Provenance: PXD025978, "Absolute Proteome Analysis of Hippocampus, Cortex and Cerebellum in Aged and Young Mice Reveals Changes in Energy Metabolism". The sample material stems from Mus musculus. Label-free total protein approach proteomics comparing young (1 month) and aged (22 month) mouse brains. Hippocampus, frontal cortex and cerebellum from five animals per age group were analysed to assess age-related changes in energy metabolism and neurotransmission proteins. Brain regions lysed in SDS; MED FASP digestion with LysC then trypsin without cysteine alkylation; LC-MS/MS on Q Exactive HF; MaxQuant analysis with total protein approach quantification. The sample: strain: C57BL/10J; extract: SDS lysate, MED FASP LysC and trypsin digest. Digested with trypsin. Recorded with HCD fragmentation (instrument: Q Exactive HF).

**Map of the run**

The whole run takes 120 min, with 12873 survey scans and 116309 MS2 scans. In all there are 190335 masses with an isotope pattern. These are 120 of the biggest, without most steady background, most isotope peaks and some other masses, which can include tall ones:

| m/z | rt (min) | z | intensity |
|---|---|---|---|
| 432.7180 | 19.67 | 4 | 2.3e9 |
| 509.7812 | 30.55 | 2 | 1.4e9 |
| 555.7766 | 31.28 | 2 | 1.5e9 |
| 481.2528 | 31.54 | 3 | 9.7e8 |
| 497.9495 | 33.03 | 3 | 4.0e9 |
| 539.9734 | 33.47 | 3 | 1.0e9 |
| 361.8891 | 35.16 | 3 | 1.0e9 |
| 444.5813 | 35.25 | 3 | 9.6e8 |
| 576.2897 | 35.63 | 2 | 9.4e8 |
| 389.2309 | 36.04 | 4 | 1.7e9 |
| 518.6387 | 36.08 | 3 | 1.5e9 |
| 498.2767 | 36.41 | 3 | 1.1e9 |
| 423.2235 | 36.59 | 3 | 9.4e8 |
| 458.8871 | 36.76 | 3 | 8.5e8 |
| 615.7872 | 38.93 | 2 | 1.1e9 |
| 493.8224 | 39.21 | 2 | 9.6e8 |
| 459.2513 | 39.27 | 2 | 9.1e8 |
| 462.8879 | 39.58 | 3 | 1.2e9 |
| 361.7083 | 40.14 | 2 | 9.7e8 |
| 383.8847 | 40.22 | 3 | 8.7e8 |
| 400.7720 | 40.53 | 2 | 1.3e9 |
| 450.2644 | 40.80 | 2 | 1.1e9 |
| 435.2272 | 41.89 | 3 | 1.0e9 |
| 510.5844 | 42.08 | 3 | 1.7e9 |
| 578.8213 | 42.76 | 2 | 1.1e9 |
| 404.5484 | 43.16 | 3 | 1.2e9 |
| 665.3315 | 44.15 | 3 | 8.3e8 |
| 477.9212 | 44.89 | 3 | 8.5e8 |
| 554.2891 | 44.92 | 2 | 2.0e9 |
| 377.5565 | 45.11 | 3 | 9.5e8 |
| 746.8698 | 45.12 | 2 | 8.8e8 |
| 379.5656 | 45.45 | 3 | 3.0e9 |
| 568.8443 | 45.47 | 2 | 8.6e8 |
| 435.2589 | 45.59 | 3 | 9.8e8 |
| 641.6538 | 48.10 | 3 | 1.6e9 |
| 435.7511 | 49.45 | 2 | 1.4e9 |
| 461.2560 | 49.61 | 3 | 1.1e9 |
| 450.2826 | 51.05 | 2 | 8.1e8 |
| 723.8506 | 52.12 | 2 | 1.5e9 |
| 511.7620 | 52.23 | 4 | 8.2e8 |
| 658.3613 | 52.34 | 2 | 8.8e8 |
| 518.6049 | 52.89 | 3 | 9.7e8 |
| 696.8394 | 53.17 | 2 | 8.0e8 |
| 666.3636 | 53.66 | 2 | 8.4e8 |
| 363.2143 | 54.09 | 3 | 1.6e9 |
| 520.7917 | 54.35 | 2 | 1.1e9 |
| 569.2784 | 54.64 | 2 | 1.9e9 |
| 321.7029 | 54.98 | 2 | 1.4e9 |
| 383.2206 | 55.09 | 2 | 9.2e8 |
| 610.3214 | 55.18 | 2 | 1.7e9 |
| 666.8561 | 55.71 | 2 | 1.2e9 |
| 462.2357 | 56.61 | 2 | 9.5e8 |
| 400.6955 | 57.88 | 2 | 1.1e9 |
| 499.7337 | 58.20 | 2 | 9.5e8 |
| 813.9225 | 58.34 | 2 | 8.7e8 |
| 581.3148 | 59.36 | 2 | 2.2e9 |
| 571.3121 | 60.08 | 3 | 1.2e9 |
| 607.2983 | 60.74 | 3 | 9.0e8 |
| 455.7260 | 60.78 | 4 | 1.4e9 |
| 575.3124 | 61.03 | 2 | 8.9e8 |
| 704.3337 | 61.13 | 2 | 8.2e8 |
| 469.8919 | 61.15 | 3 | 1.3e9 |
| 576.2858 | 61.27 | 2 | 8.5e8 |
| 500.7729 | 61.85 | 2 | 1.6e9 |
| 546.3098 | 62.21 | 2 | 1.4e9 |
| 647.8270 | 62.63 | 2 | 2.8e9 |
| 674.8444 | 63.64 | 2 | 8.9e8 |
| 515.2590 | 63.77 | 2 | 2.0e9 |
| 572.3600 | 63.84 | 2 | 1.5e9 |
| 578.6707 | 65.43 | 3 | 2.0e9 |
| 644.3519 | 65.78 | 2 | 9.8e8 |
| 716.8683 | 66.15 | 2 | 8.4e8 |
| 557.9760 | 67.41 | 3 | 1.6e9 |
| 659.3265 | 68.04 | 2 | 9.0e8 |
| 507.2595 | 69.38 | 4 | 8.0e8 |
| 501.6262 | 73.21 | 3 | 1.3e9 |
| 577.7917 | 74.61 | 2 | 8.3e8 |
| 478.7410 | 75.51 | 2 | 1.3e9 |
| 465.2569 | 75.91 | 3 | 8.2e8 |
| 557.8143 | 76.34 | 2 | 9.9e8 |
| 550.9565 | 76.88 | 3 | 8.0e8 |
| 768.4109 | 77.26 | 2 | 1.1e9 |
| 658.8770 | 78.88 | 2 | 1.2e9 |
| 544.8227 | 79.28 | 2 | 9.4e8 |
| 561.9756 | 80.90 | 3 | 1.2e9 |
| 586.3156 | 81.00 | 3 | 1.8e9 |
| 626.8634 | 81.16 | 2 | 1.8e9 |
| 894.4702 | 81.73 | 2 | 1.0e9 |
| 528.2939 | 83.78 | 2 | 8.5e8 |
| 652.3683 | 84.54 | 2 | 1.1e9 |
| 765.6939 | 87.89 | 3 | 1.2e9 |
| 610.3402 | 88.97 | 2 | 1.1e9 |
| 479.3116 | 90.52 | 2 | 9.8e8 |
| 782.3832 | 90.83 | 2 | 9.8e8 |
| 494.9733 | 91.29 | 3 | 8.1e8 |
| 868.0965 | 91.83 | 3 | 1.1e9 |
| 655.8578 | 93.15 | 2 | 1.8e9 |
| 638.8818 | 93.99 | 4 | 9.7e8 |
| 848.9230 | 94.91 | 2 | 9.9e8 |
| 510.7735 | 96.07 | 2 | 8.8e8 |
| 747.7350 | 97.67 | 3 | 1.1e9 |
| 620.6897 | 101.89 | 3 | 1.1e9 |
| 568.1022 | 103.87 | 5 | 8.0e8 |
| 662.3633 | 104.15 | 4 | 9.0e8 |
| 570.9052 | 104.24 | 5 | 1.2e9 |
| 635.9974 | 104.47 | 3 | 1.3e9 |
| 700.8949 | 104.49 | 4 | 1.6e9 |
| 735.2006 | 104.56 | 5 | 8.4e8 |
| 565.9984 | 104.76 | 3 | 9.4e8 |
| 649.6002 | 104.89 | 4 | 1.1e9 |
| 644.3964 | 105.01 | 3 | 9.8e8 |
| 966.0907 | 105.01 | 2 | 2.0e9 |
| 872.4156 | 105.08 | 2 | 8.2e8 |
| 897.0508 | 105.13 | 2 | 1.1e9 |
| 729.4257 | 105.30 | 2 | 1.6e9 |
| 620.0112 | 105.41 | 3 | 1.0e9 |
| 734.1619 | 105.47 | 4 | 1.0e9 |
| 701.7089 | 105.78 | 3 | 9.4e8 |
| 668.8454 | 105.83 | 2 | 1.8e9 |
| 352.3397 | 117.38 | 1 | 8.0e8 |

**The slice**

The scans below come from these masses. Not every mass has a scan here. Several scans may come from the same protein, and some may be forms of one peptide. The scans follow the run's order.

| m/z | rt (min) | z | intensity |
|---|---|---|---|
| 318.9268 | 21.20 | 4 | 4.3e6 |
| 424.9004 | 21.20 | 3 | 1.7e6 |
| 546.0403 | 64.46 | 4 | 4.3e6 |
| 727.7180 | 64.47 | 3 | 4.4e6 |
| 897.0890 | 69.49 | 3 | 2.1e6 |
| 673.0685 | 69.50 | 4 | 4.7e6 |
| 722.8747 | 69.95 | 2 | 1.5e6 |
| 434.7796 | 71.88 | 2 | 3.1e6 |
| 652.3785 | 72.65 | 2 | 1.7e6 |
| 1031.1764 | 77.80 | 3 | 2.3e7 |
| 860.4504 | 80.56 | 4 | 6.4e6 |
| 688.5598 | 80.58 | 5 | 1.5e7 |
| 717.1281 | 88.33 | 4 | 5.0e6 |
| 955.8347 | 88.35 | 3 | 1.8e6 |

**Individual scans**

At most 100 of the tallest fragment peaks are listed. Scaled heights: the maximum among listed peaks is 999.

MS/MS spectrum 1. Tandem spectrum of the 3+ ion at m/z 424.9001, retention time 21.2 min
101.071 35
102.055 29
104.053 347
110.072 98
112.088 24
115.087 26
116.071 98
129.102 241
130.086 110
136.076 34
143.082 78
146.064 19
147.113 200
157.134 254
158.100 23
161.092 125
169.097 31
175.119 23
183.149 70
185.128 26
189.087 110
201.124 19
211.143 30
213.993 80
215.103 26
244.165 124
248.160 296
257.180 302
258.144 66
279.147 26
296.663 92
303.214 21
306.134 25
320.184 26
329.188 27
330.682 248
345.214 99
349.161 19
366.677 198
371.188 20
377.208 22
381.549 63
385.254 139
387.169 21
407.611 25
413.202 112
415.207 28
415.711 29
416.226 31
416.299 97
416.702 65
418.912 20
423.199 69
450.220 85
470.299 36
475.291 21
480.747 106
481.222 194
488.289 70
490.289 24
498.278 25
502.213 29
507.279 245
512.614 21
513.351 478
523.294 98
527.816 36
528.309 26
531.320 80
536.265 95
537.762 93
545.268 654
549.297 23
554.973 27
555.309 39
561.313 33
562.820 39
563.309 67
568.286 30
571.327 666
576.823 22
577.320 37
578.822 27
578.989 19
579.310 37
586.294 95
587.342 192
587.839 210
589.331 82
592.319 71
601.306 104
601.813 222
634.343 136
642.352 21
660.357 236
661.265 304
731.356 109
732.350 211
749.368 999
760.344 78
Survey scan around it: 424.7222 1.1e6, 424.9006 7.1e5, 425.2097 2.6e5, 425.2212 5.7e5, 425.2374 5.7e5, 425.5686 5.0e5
Ion assignments: 104.053 imm M; 112.088 imm R-NH3; 129.102 y1-H2O; 130.086 y1-NH3; 147.113 y1; 257.180 y4²⁺; 303.214 y2; 416.299 y3; 470.299 y9²⁺; 513.351 y4; 527.816 y10²⁺; 571.327 y11²⁺; 732.350 a8; 760.344 b8
Best hit: MSDRGGGVPLRK [secure, 99%]

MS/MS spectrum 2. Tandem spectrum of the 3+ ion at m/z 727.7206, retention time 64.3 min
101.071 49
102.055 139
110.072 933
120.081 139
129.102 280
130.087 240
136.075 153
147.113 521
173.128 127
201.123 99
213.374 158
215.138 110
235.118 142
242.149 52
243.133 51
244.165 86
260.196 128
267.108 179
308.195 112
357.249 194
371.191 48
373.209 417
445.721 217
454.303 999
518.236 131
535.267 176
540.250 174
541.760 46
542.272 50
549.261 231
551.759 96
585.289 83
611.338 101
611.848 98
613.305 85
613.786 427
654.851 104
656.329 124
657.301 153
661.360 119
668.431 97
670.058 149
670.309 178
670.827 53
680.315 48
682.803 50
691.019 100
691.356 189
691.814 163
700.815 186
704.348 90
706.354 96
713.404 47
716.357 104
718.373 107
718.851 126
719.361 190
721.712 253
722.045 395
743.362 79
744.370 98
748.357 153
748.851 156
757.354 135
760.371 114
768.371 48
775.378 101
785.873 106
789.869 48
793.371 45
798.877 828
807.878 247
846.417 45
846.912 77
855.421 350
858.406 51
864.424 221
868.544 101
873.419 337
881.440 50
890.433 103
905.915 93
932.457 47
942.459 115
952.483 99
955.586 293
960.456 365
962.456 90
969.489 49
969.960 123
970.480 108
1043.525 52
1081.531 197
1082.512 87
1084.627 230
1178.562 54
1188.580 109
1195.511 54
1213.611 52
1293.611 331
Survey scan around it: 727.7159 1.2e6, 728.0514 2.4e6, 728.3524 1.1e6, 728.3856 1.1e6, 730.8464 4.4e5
Ion assignments: 102.055 imm E; 110.072 imm H; 129.102 y1-H2O; 130.087 y1-NH3; 147.113 y1; 173.128 internal TV-CO; 201.123 internal TV; 215.138 internal LT; 260.196 y2; 267.108 internal HE; 308.195 internal LPP; 357.249 y3; 454.303 y4; 540.250 b10-H2O²⁺; 549.261 b10²⁺; 611.338 y11²⁺; 613.786 b11²⁺; 654.851 y12²⁺; 657.301 b12²⁺; 668.431 y6; 691.814 b13-H2O²⁺; 700.815 b13²⁺; 721.712 p-H2O³⁺; 722.045 p-NH3³⁺; 744.370 b7; 748.357 b14-H2O²⁺; 748.851 b14-NH3²⁺; 757.354 b14²⁺; 798.877 b15-H2O²⁺; 807.878 b15²⁺; 855.421 b8-H2O; 864.424 b16²⁺; 868.544 y8; 873.419 b8; 932.457 a9; 942.459 b9-H2O; 952.483 b18-H2O²⁺; 955.586 y9; 960.456 b9; 1084.627 y10
Best hit: NAMRATVESHESSLTLPPIK [secure, 99%]

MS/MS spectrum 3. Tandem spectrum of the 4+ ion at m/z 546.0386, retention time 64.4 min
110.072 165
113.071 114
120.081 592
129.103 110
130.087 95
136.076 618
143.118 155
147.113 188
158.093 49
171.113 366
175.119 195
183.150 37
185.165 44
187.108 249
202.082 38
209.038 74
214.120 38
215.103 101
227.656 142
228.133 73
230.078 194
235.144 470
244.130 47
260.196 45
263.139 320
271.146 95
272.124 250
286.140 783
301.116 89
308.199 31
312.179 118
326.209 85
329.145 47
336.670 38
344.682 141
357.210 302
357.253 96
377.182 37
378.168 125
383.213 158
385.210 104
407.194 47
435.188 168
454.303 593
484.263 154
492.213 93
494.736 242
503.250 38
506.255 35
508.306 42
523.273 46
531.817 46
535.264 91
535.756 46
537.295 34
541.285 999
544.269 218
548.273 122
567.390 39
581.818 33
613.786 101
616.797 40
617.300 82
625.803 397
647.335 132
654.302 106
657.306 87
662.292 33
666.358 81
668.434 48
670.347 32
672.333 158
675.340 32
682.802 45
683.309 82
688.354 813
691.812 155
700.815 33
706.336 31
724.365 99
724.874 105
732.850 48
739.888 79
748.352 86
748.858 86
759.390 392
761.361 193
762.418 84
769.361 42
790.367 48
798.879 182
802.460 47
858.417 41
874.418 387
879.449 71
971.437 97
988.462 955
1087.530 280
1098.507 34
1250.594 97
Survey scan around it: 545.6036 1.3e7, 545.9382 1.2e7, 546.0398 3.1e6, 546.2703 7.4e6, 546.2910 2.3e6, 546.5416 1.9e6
Same neutral mass as scan 2, in a different charge state and at about the same time. Shared peaks include that scan's b11²⁺, b12²⁺, b13²⁺, y1, y2, y3, y4 and y6.
Ion assignments: 110.072 imm H; 129.103 y1-H2O; 130.087 y1-NH3; 147.113 y1; 158.093 a2; 227.656 y4²⁺; 260.196 y2; 326.209 y6-NH3²⁺; 357.253 y3; 454.303 y4; 544.269 b5; 567.390 y5; 613.786 b11²⁺; 657.306 b12²⁺; 668.434 y6; 691.812 b13-H2O²⁺; 700.815 b13²⁺; 748.352 b14-H2O²⁺; 748.858 b14-NH3²⁺; 798.879 b15-H2O²⁺
Best hit: NAMRATVESHESSLTLPPIK [secure, 99%]
Probable second peptide in the scan: LGDVYVNDAFGTAHR, 3+, precursor 545.60. Ions: 171.113 b2; 175.119 y1; 286.140 b3; 312.179 y2; 385.210 b4; 484.263 y4; 541.285 y5; 548.273 b5; 688.354 y6; 759.390 y7; 874.418 y8; 988.462 y9; 1087.530 y10; 1250.594 y11

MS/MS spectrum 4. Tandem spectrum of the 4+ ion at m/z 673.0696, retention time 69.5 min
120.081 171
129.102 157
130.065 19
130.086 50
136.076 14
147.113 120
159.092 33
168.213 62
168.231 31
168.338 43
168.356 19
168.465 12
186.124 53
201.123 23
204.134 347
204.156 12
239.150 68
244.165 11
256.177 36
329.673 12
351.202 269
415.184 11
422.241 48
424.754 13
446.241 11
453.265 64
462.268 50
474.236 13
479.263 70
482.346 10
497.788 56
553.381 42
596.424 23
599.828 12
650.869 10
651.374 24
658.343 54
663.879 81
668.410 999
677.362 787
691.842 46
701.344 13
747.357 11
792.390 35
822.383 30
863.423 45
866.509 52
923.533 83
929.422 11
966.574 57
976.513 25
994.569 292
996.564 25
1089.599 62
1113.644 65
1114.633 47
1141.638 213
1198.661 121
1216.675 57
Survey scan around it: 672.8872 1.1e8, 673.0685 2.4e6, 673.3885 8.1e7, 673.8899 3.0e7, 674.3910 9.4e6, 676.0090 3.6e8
Ion assignments: 129.102 y1-H2O; 130.086 y1-NH3; 136.076 imm Y; 147.113 y1; 159.092 imm W; 244.165 y2; 329.673 y6²⁺; 658.343 y6; 691.842 b11-H2O²⁺; 822.383 b14²⁺
Best hit: SAWRHYQTIQEAGDWCVPSTEPK [uncertain, 60%]
Probable second peptide in the scan: VRLLADPTGAFGK, 2+, precursor 672.89. Ions: 204.134 y2; 256.177 b2; 351.202 y3; 422.241 y4; 479.263 y5; 482.346 b4; 553.381 b5; 668.410 b6; 677.362 y7; 792.390 y8; 863.423 y9; 866.509 b8; 923.533 b9; 976.513 y10; 994.569 b10; 1089.599 y11; 1141.638 b11; 1198.661 b12

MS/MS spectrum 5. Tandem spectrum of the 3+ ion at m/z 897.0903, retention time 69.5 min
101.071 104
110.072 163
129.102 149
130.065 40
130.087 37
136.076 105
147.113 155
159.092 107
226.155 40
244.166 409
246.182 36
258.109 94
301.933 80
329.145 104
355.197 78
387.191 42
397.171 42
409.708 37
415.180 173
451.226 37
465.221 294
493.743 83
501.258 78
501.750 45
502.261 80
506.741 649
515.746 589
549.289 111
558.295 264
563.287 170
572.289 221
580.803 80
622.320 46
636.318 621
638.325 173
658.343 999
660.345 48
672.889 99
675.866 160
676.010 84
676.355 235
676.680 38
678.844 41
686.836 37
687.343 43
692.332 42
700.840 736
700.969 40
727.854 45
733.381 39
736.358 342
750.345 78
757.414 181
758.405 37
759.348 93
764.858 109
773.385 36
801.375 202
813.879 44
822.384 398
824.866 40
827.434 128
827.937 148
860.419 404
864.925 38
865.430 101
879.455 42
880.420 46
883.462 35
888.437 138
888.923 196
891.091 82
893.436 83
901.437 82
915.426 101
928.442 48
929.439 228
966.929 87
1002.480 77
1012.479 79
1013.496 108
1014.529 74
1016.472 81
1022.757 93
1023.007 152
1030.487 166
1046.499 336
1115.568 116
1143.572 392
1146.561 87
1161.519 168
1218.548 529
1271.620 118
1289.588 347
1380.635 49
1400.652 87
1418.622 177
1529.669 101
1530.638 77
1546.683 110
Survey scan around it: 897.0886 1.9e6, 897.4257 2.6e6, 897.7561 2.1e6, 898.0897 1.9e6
Ion assignments: 101.071 imm Q; 110.072 imm H; 129.102 y1-H2O; 130.087 y1-NH3; 136.076 imm Y; 147.113 y1; 159.092 imm W; 226.155 y2-H2O; 244.166 y2; 258.109 internal QE; 329.145 internal QEA; 355.197 y3-H2O; 415.180 internal PSTE; 465.221 b7²⁺; 501.258 b4; 506.741 b8-H2O²⁺; 515.746 b8²⁺; 563.287 b9-H2O²⁺; 572.289 b9²⁺; 636.318 b10²⁺; 638.325 b5; 658.343 y6; 692.332 b11-NH3²⁺; 700.840 b11²⁺; 727.854 b12-NH3²⁺; 736.358 b12²⁺; 757.414 y7; 773.385 a6; 801.375 b6; 813.879 b14-NH3²⁺; 822.384 b14²⁺; 860.419 y8; 891.091 p-H2O³⁺; 915.426 b15²⁺; 929.439 b7; 966.929 b16²⁺; 1012.479 b8-H2O; 1016.472 b17²⁺; 1030.487 b8; 1046.499 y9; 1115.568 a9; 1143.572 b9; 1161.519 y10; 1218.548 y11; 1271.620 b10; 1289.588 y12; 1418.622 y13; 1529.669 y14-NH3; 1546.683 y14
Best hit: SAWRHYQTIQEAGDWCVPSTEPK [secure, 99%]

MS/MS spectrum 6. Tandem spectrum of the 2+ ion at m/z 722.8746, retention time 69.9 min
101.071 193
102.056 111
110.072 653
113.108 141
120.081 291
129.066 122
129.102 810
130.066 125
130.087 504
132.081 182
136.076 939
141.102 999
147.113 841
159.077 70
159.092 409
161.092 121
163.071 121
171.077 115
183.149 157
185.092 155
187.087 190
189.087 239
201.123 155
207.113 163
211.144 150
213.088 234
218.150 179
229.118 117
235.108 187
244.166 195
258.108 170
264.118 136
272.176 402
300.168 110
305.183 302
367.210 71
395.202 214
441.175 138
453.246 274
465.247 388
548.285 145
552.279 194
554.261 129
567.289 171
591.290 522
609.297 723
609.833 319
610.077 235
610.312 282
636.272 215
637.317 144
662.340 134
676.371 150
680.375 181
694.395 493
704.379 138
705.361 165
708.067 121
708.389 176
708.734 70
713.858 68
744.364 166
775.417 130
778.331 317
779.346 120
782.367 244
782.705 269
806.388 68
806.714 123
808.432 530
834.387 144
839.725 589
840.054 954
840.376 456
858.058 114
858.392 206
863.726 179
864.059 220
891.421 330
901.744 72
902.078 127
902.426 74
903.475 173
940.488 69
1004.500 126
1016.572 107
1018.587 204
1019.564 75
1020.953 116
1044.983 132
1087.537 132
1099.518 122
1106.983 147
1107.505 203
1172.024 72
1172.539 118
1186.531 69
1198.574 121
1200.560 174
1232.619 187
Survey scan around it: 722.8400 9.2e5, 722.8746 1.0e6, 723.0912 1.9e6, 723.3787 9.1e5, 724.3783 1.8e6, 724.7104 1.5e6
Ion assignments: 101.071 imm Q; 110.072 imm H; 136.076 imm Y; 161.092 a2; 163.071 y2; 171.077 b2-H2O; 189.087 b2; 264.118 y3; 453.246 b8²⁺; 567.289 b5; 637.317 y6; 680.375 b6; 808.432 b7
Best hit: TSHLQLQPLYTSG [secure, 99%]

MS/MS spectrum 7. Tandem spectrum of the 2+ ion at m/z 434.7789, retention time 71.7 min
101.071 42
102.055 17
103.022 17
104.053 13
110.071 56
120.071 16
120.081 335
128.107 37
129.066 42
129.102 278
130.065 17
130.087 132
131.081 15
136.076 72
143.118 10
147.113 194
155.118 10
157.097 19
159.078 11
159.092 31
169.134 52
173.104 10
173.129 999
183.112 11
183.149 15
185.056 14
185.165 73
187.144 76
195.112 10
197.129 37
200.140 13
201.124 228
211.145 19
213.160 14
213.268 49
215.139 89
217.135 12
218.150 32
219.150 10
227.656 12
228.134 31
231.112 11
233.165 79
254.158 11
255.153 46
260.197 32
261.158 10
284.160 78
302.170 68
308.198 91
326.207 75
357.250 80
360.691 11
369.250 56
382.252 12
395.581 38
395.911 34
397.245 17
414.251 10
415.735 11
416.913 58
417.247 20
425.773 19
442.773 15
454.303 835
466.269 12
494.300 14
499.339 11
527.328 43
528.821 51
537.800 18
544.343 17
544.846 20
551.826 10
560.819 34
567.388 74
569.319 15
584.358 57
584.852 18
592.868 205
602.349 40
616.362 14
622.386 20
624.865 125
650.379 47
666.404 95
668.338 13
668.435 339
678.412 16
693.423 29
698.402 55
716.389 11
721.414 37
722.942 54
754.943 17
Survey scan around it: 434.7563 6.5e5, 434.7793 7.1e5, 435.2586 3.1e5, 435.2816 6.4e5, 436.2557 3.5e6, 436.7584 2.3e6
Relative to scan 3, this peptide measures about 1312.58 Da lighter. Shared peaks include scan 3's y1, y2, y3, y4, y4²⁺, y5 and y6.
Ion assignments: 129.102 y1-H2O; 130.087 y1-NH3; 147.113 y1; 173.129 a2; 183.112 b2-H2O; 183.149 internal LP-CO; 187.144 internal LT-CO; 195.112 internal PP; 197.129 internal LT-H2O; 201.124 b2; 211.145 internal LP; 215.139 internal LT; 227.656 y4²⁺; 260.197 y2; 284.160 b3-H2O; 302.170 b3; 308.198 internal LPP; 326.207 y6-NH3²⁺; 357.250 y3; 397.245 b4-H2O; 425.773 p-H2O²⁺; 454.303 y4; 494.300 b5-H2O; 567.388 y5; 668.435 y6
Best hit: SLTLPPIK [secure, 99%]

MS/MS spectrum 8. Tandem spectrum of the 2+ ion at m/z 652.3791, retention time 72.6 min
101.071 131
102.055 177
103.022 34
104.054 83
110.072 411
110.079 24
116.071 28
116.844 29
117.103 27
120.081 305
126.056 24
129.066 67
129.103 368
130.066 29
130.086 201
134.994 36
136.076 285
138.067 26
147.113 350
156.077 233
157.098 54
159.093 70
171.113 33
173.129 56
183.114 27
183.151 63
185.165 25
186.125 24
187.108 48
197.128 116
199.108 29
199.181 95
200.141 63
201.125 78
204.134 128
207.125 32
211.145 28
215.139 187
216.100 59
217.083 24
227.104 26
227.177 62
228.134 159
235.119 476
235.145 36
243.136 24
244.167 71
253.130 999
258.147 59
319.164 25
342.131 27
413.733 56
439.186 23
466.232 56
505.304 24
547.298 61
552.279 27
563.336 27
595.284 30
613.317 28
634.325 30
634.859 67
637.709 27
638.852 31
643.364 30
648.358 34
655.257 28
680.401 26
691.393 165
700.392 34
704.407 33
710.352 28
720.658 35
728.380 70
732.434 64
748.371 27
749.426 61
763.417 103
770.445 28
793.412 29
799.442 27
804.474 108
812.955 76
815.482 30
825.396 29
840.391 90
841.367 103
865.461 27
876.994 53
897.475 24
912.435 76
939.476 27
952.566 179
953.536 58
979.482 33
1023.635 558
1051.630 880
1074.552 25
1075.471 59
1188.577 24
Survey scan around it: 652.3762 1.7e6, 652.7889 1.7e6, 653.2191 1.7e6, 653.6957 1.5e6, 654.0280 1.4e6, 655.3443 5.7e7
Ion assignments: no assignments
Best hit: unidentified

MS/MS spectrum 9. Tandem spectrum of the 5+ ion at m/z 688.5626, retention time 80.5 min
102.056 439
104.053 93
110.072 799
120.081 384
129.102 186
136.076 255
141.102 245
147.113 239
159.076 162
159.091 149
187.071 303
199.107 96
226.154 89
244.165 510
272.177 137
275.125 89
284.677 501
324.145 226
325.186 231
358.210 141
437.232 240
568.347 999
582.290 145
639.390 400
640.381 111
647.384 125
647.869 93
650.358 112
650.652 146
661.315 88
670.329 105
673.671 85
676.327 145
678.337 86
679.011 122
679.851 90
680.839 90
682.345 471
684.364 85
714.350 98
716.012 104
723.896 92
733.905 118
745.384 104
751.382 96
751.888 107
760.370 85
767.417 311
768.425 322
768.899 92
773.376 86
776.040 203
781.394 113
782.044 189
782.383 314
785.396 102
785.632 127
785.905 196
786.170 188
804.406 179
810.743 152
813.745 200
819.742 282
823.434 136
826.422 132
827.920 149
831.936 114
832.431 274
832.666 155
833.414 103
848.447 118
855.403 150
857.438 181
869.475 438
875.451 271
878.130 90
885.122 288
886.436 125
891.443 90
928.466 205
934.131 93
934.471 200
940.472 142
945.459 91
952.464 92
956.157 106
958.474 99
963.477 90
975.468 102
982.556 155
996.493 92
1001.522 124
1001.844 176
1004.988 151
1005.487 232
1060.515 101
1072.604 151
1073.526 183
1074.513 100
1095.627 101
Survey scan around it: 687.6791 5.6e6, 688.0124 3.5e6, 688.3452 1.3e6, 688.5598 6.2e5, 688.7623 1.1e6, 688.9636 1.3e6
Ion assignments: 102.056 imm E; 110.072 imm H; 120.081 imm F; 129.102 y1-H2O; 136.076 imm Y; 147.113 y1; 159.091 imm W; 199.107 internal PT; 226.154 y2-H2O; 244.165 y2; 272.177 a2; 275.125 internal HH; 284.677 y5²⁺; 324.145 internal WH; 325.186 internal PLN; 358.210 y3; 437.232 b3; 568.347 y5; 639.390 y6; 647.384 y12²⁺; 661.315 b5; 670.329 b16³⁺; 716.012 b17³⁺; 768.425 y7; 782.044 b19³⁺; 782.383 b19³⁺ iso1; 819.742 b20³⁺; 823.434 y22³⁺; 857.438 b21³⁺; 869.475 y8; 934.131 b23³⁺; 934.471 b23³⁺ iso1; 940.472 b15²⁺; 982.556 y9; 996.493 b16-NH3²⁺; 1001.522 y26³⁺; 1004.988 b16²⁺; 1005.487 b16²⁺ iso1; 1073.526 b17²⁺; 1095.627 y10
Best hit: IWHHSFYNELRVAPEEHPTLLTEAPLNPK [secure, 99%]

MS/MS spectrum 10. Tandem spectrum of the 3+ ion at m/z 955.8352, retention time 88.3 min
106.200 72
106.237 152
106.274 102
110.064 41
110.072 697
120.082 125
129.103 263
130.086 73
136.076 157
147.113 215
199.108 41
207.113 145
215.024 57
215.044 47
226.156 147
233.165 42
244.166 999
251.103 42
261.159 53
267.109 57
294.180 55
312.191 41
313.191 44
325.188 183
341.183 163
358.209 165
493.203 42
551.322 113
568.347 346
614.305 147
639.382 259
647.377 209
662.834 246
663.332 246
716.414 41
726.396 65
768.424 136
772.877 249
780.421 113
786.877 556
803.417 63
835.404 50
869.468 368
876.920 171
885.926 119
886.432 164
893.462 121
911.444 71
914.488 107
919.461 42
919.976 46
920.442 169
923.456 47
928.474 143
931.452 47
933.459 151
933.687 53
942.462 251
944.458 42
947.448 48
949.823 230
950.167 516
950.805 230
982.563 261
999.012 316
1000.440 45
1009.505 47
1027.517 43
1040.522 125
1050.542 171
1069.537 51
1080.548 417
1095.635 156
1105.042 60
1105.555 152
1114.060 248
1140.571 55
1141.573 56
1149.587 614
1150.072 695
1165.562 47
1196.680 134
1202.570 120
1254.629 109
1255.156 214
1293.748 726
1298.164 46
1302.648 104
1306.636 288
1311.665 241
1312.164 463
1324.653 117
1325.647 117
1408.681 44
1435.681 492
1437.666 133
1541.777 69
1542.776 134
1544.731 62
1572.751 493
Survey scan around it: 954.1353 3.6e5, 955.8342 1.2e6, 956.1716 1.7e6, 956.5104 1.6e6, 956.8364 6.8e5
Compared with scan 9, this peptide measures about 573.29 Da lighter. The peaks in common include that scan's y3, y5, y6, y7, y8, y9, y10 and y12²⁺. Moved by the same mass, divided by the ion's charge: scan 9's b17²⁺ to 786.877 (b13²⁺ here).
Ion assignments: 110.072 imm H; 120.082 imm F; 129.103 y1-H2O; 130.086 y1-NH3; 136.076 imm Y; 147.113 y1; 199.108 internal PT; 207.113 a2; 226.156 y2-H2O; 244.166 y2; 267.109 internal EH; 294.180 internal PTL-H2O; 312.191 internal PTL; 325.188 internal PLN; 341.183 y3-NH3; 358.209 y3; 493.203 internal PEEH; 551.322 y5-NH3; 568.347 y5; 639.382 y6; 647.377 y12²⁺; 768.424 y7; 780.421 y14²⁺; 786.877 b13²⁺; 835.404 b14²⁺; 869.468 y8; 876.920 b15-H2O²⁺; 885.926 b15²⁺; 886.432 b15²⁺ iso1; 893.462 y16²⁺; 919.976 y17-H2O²⁺; 933.459 b16-H2O²⁺; 942.462 b16²⁺; 949.823 p-H2O³⁺; 950.167 p-NH3³⁺; 982.563 y9; 999.012 b17²⁺; 1009.505 b8; 1040.522 b18-H2O²⁺; 1080.548 b9; 1095.635 y10; 1105.042 b19-H2O²⁺; 1105.555 b19-NH3²⁺; 1114.060 b19²⁺; 1140.571 b20-H2O²⁺; 1149.587 b20²⁺; 1196.680 y11; 1254.629 b22²⁺; 1293.748 y12; 1302.648 b23-H2O²⁺; 1306.636 b11; 1311.665 b23²⁺; 1312.164 b23²⁺ iso1; 1435.681 b12; 1572.751 b13
Best hit: SFYNELRVAPEEHPTLLTEAPLNPK [secure, 99%]

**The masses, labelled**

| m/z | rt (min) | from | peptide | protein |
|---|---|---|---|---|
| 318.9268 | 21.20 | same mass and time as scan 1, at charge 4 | MSDRGGGVPLRK | Pdk2 (or a close relative) |
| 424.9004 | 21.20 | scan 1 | MSDRGGGVPLRK | Pdk2 (or a close relative) |
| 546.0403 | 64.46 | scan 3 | NAMRATVESHESSLTLPPIK | Pdk2 |
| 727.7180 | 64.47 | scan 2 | NAMRATVESHESSLTLPPIK | Pdk2 |
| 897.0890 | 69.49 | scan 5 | SAWRHYQTIQEAGDWCVPSTEPK | Pdk2 |
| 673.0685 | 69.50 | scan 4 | SAWRHYQTIQEAGDWCVPSTEPK (uncertain) | Pdk2, if the peptide is right |
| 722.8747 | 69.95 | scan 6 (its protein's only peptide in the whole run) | TSHLQLQPLYTSG | Nkain1 (rests on one peptide) |
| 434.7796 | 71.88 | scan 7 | SLTLPPIK | Pdk2 |
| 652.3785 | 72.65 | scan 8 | unknown | - |
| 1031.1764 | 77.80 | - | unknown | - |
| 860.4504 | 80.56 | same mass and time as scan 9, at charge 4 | IWHHSFYNELRVAPEEHPTLLTEAPLNPK | Acta2 (or a close relative) |
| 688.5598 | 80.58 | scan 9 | IWHHSFYNELRVAPEEHPTLLTEAPLNPK | Acta2 (or a close relative) |
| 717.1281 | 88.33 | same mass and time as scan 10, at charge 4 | SFYNELRVAPEEHPTLLTEAPLNPK | Acta2 (or a close relative) |
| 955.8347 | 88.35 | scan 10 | SFYNELRVAPEEHPTLLTEAPLNPK | Acta2 (or a close relative) |

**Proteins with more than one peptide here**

- Scans 1, 2, 3, 5 and 7: 4 peptides of [Pyruvate dehydrogenase (acetyl-transferring)] kinase isozyme 2, mitochondrial (Pdk2, Q9JK42). These scans cover residues 255-274, 288-299 and 377-399 of its 407 residues. 1 of the peptides could also come from a close relative. Scan 4 may belong here too.
- Scans 9 and 10: 2 peptides of Actin, aortic smooth muscle (Acta2, P62737). These scans cover residues 87-115 of its 377 residues. Each could also come from a close relative.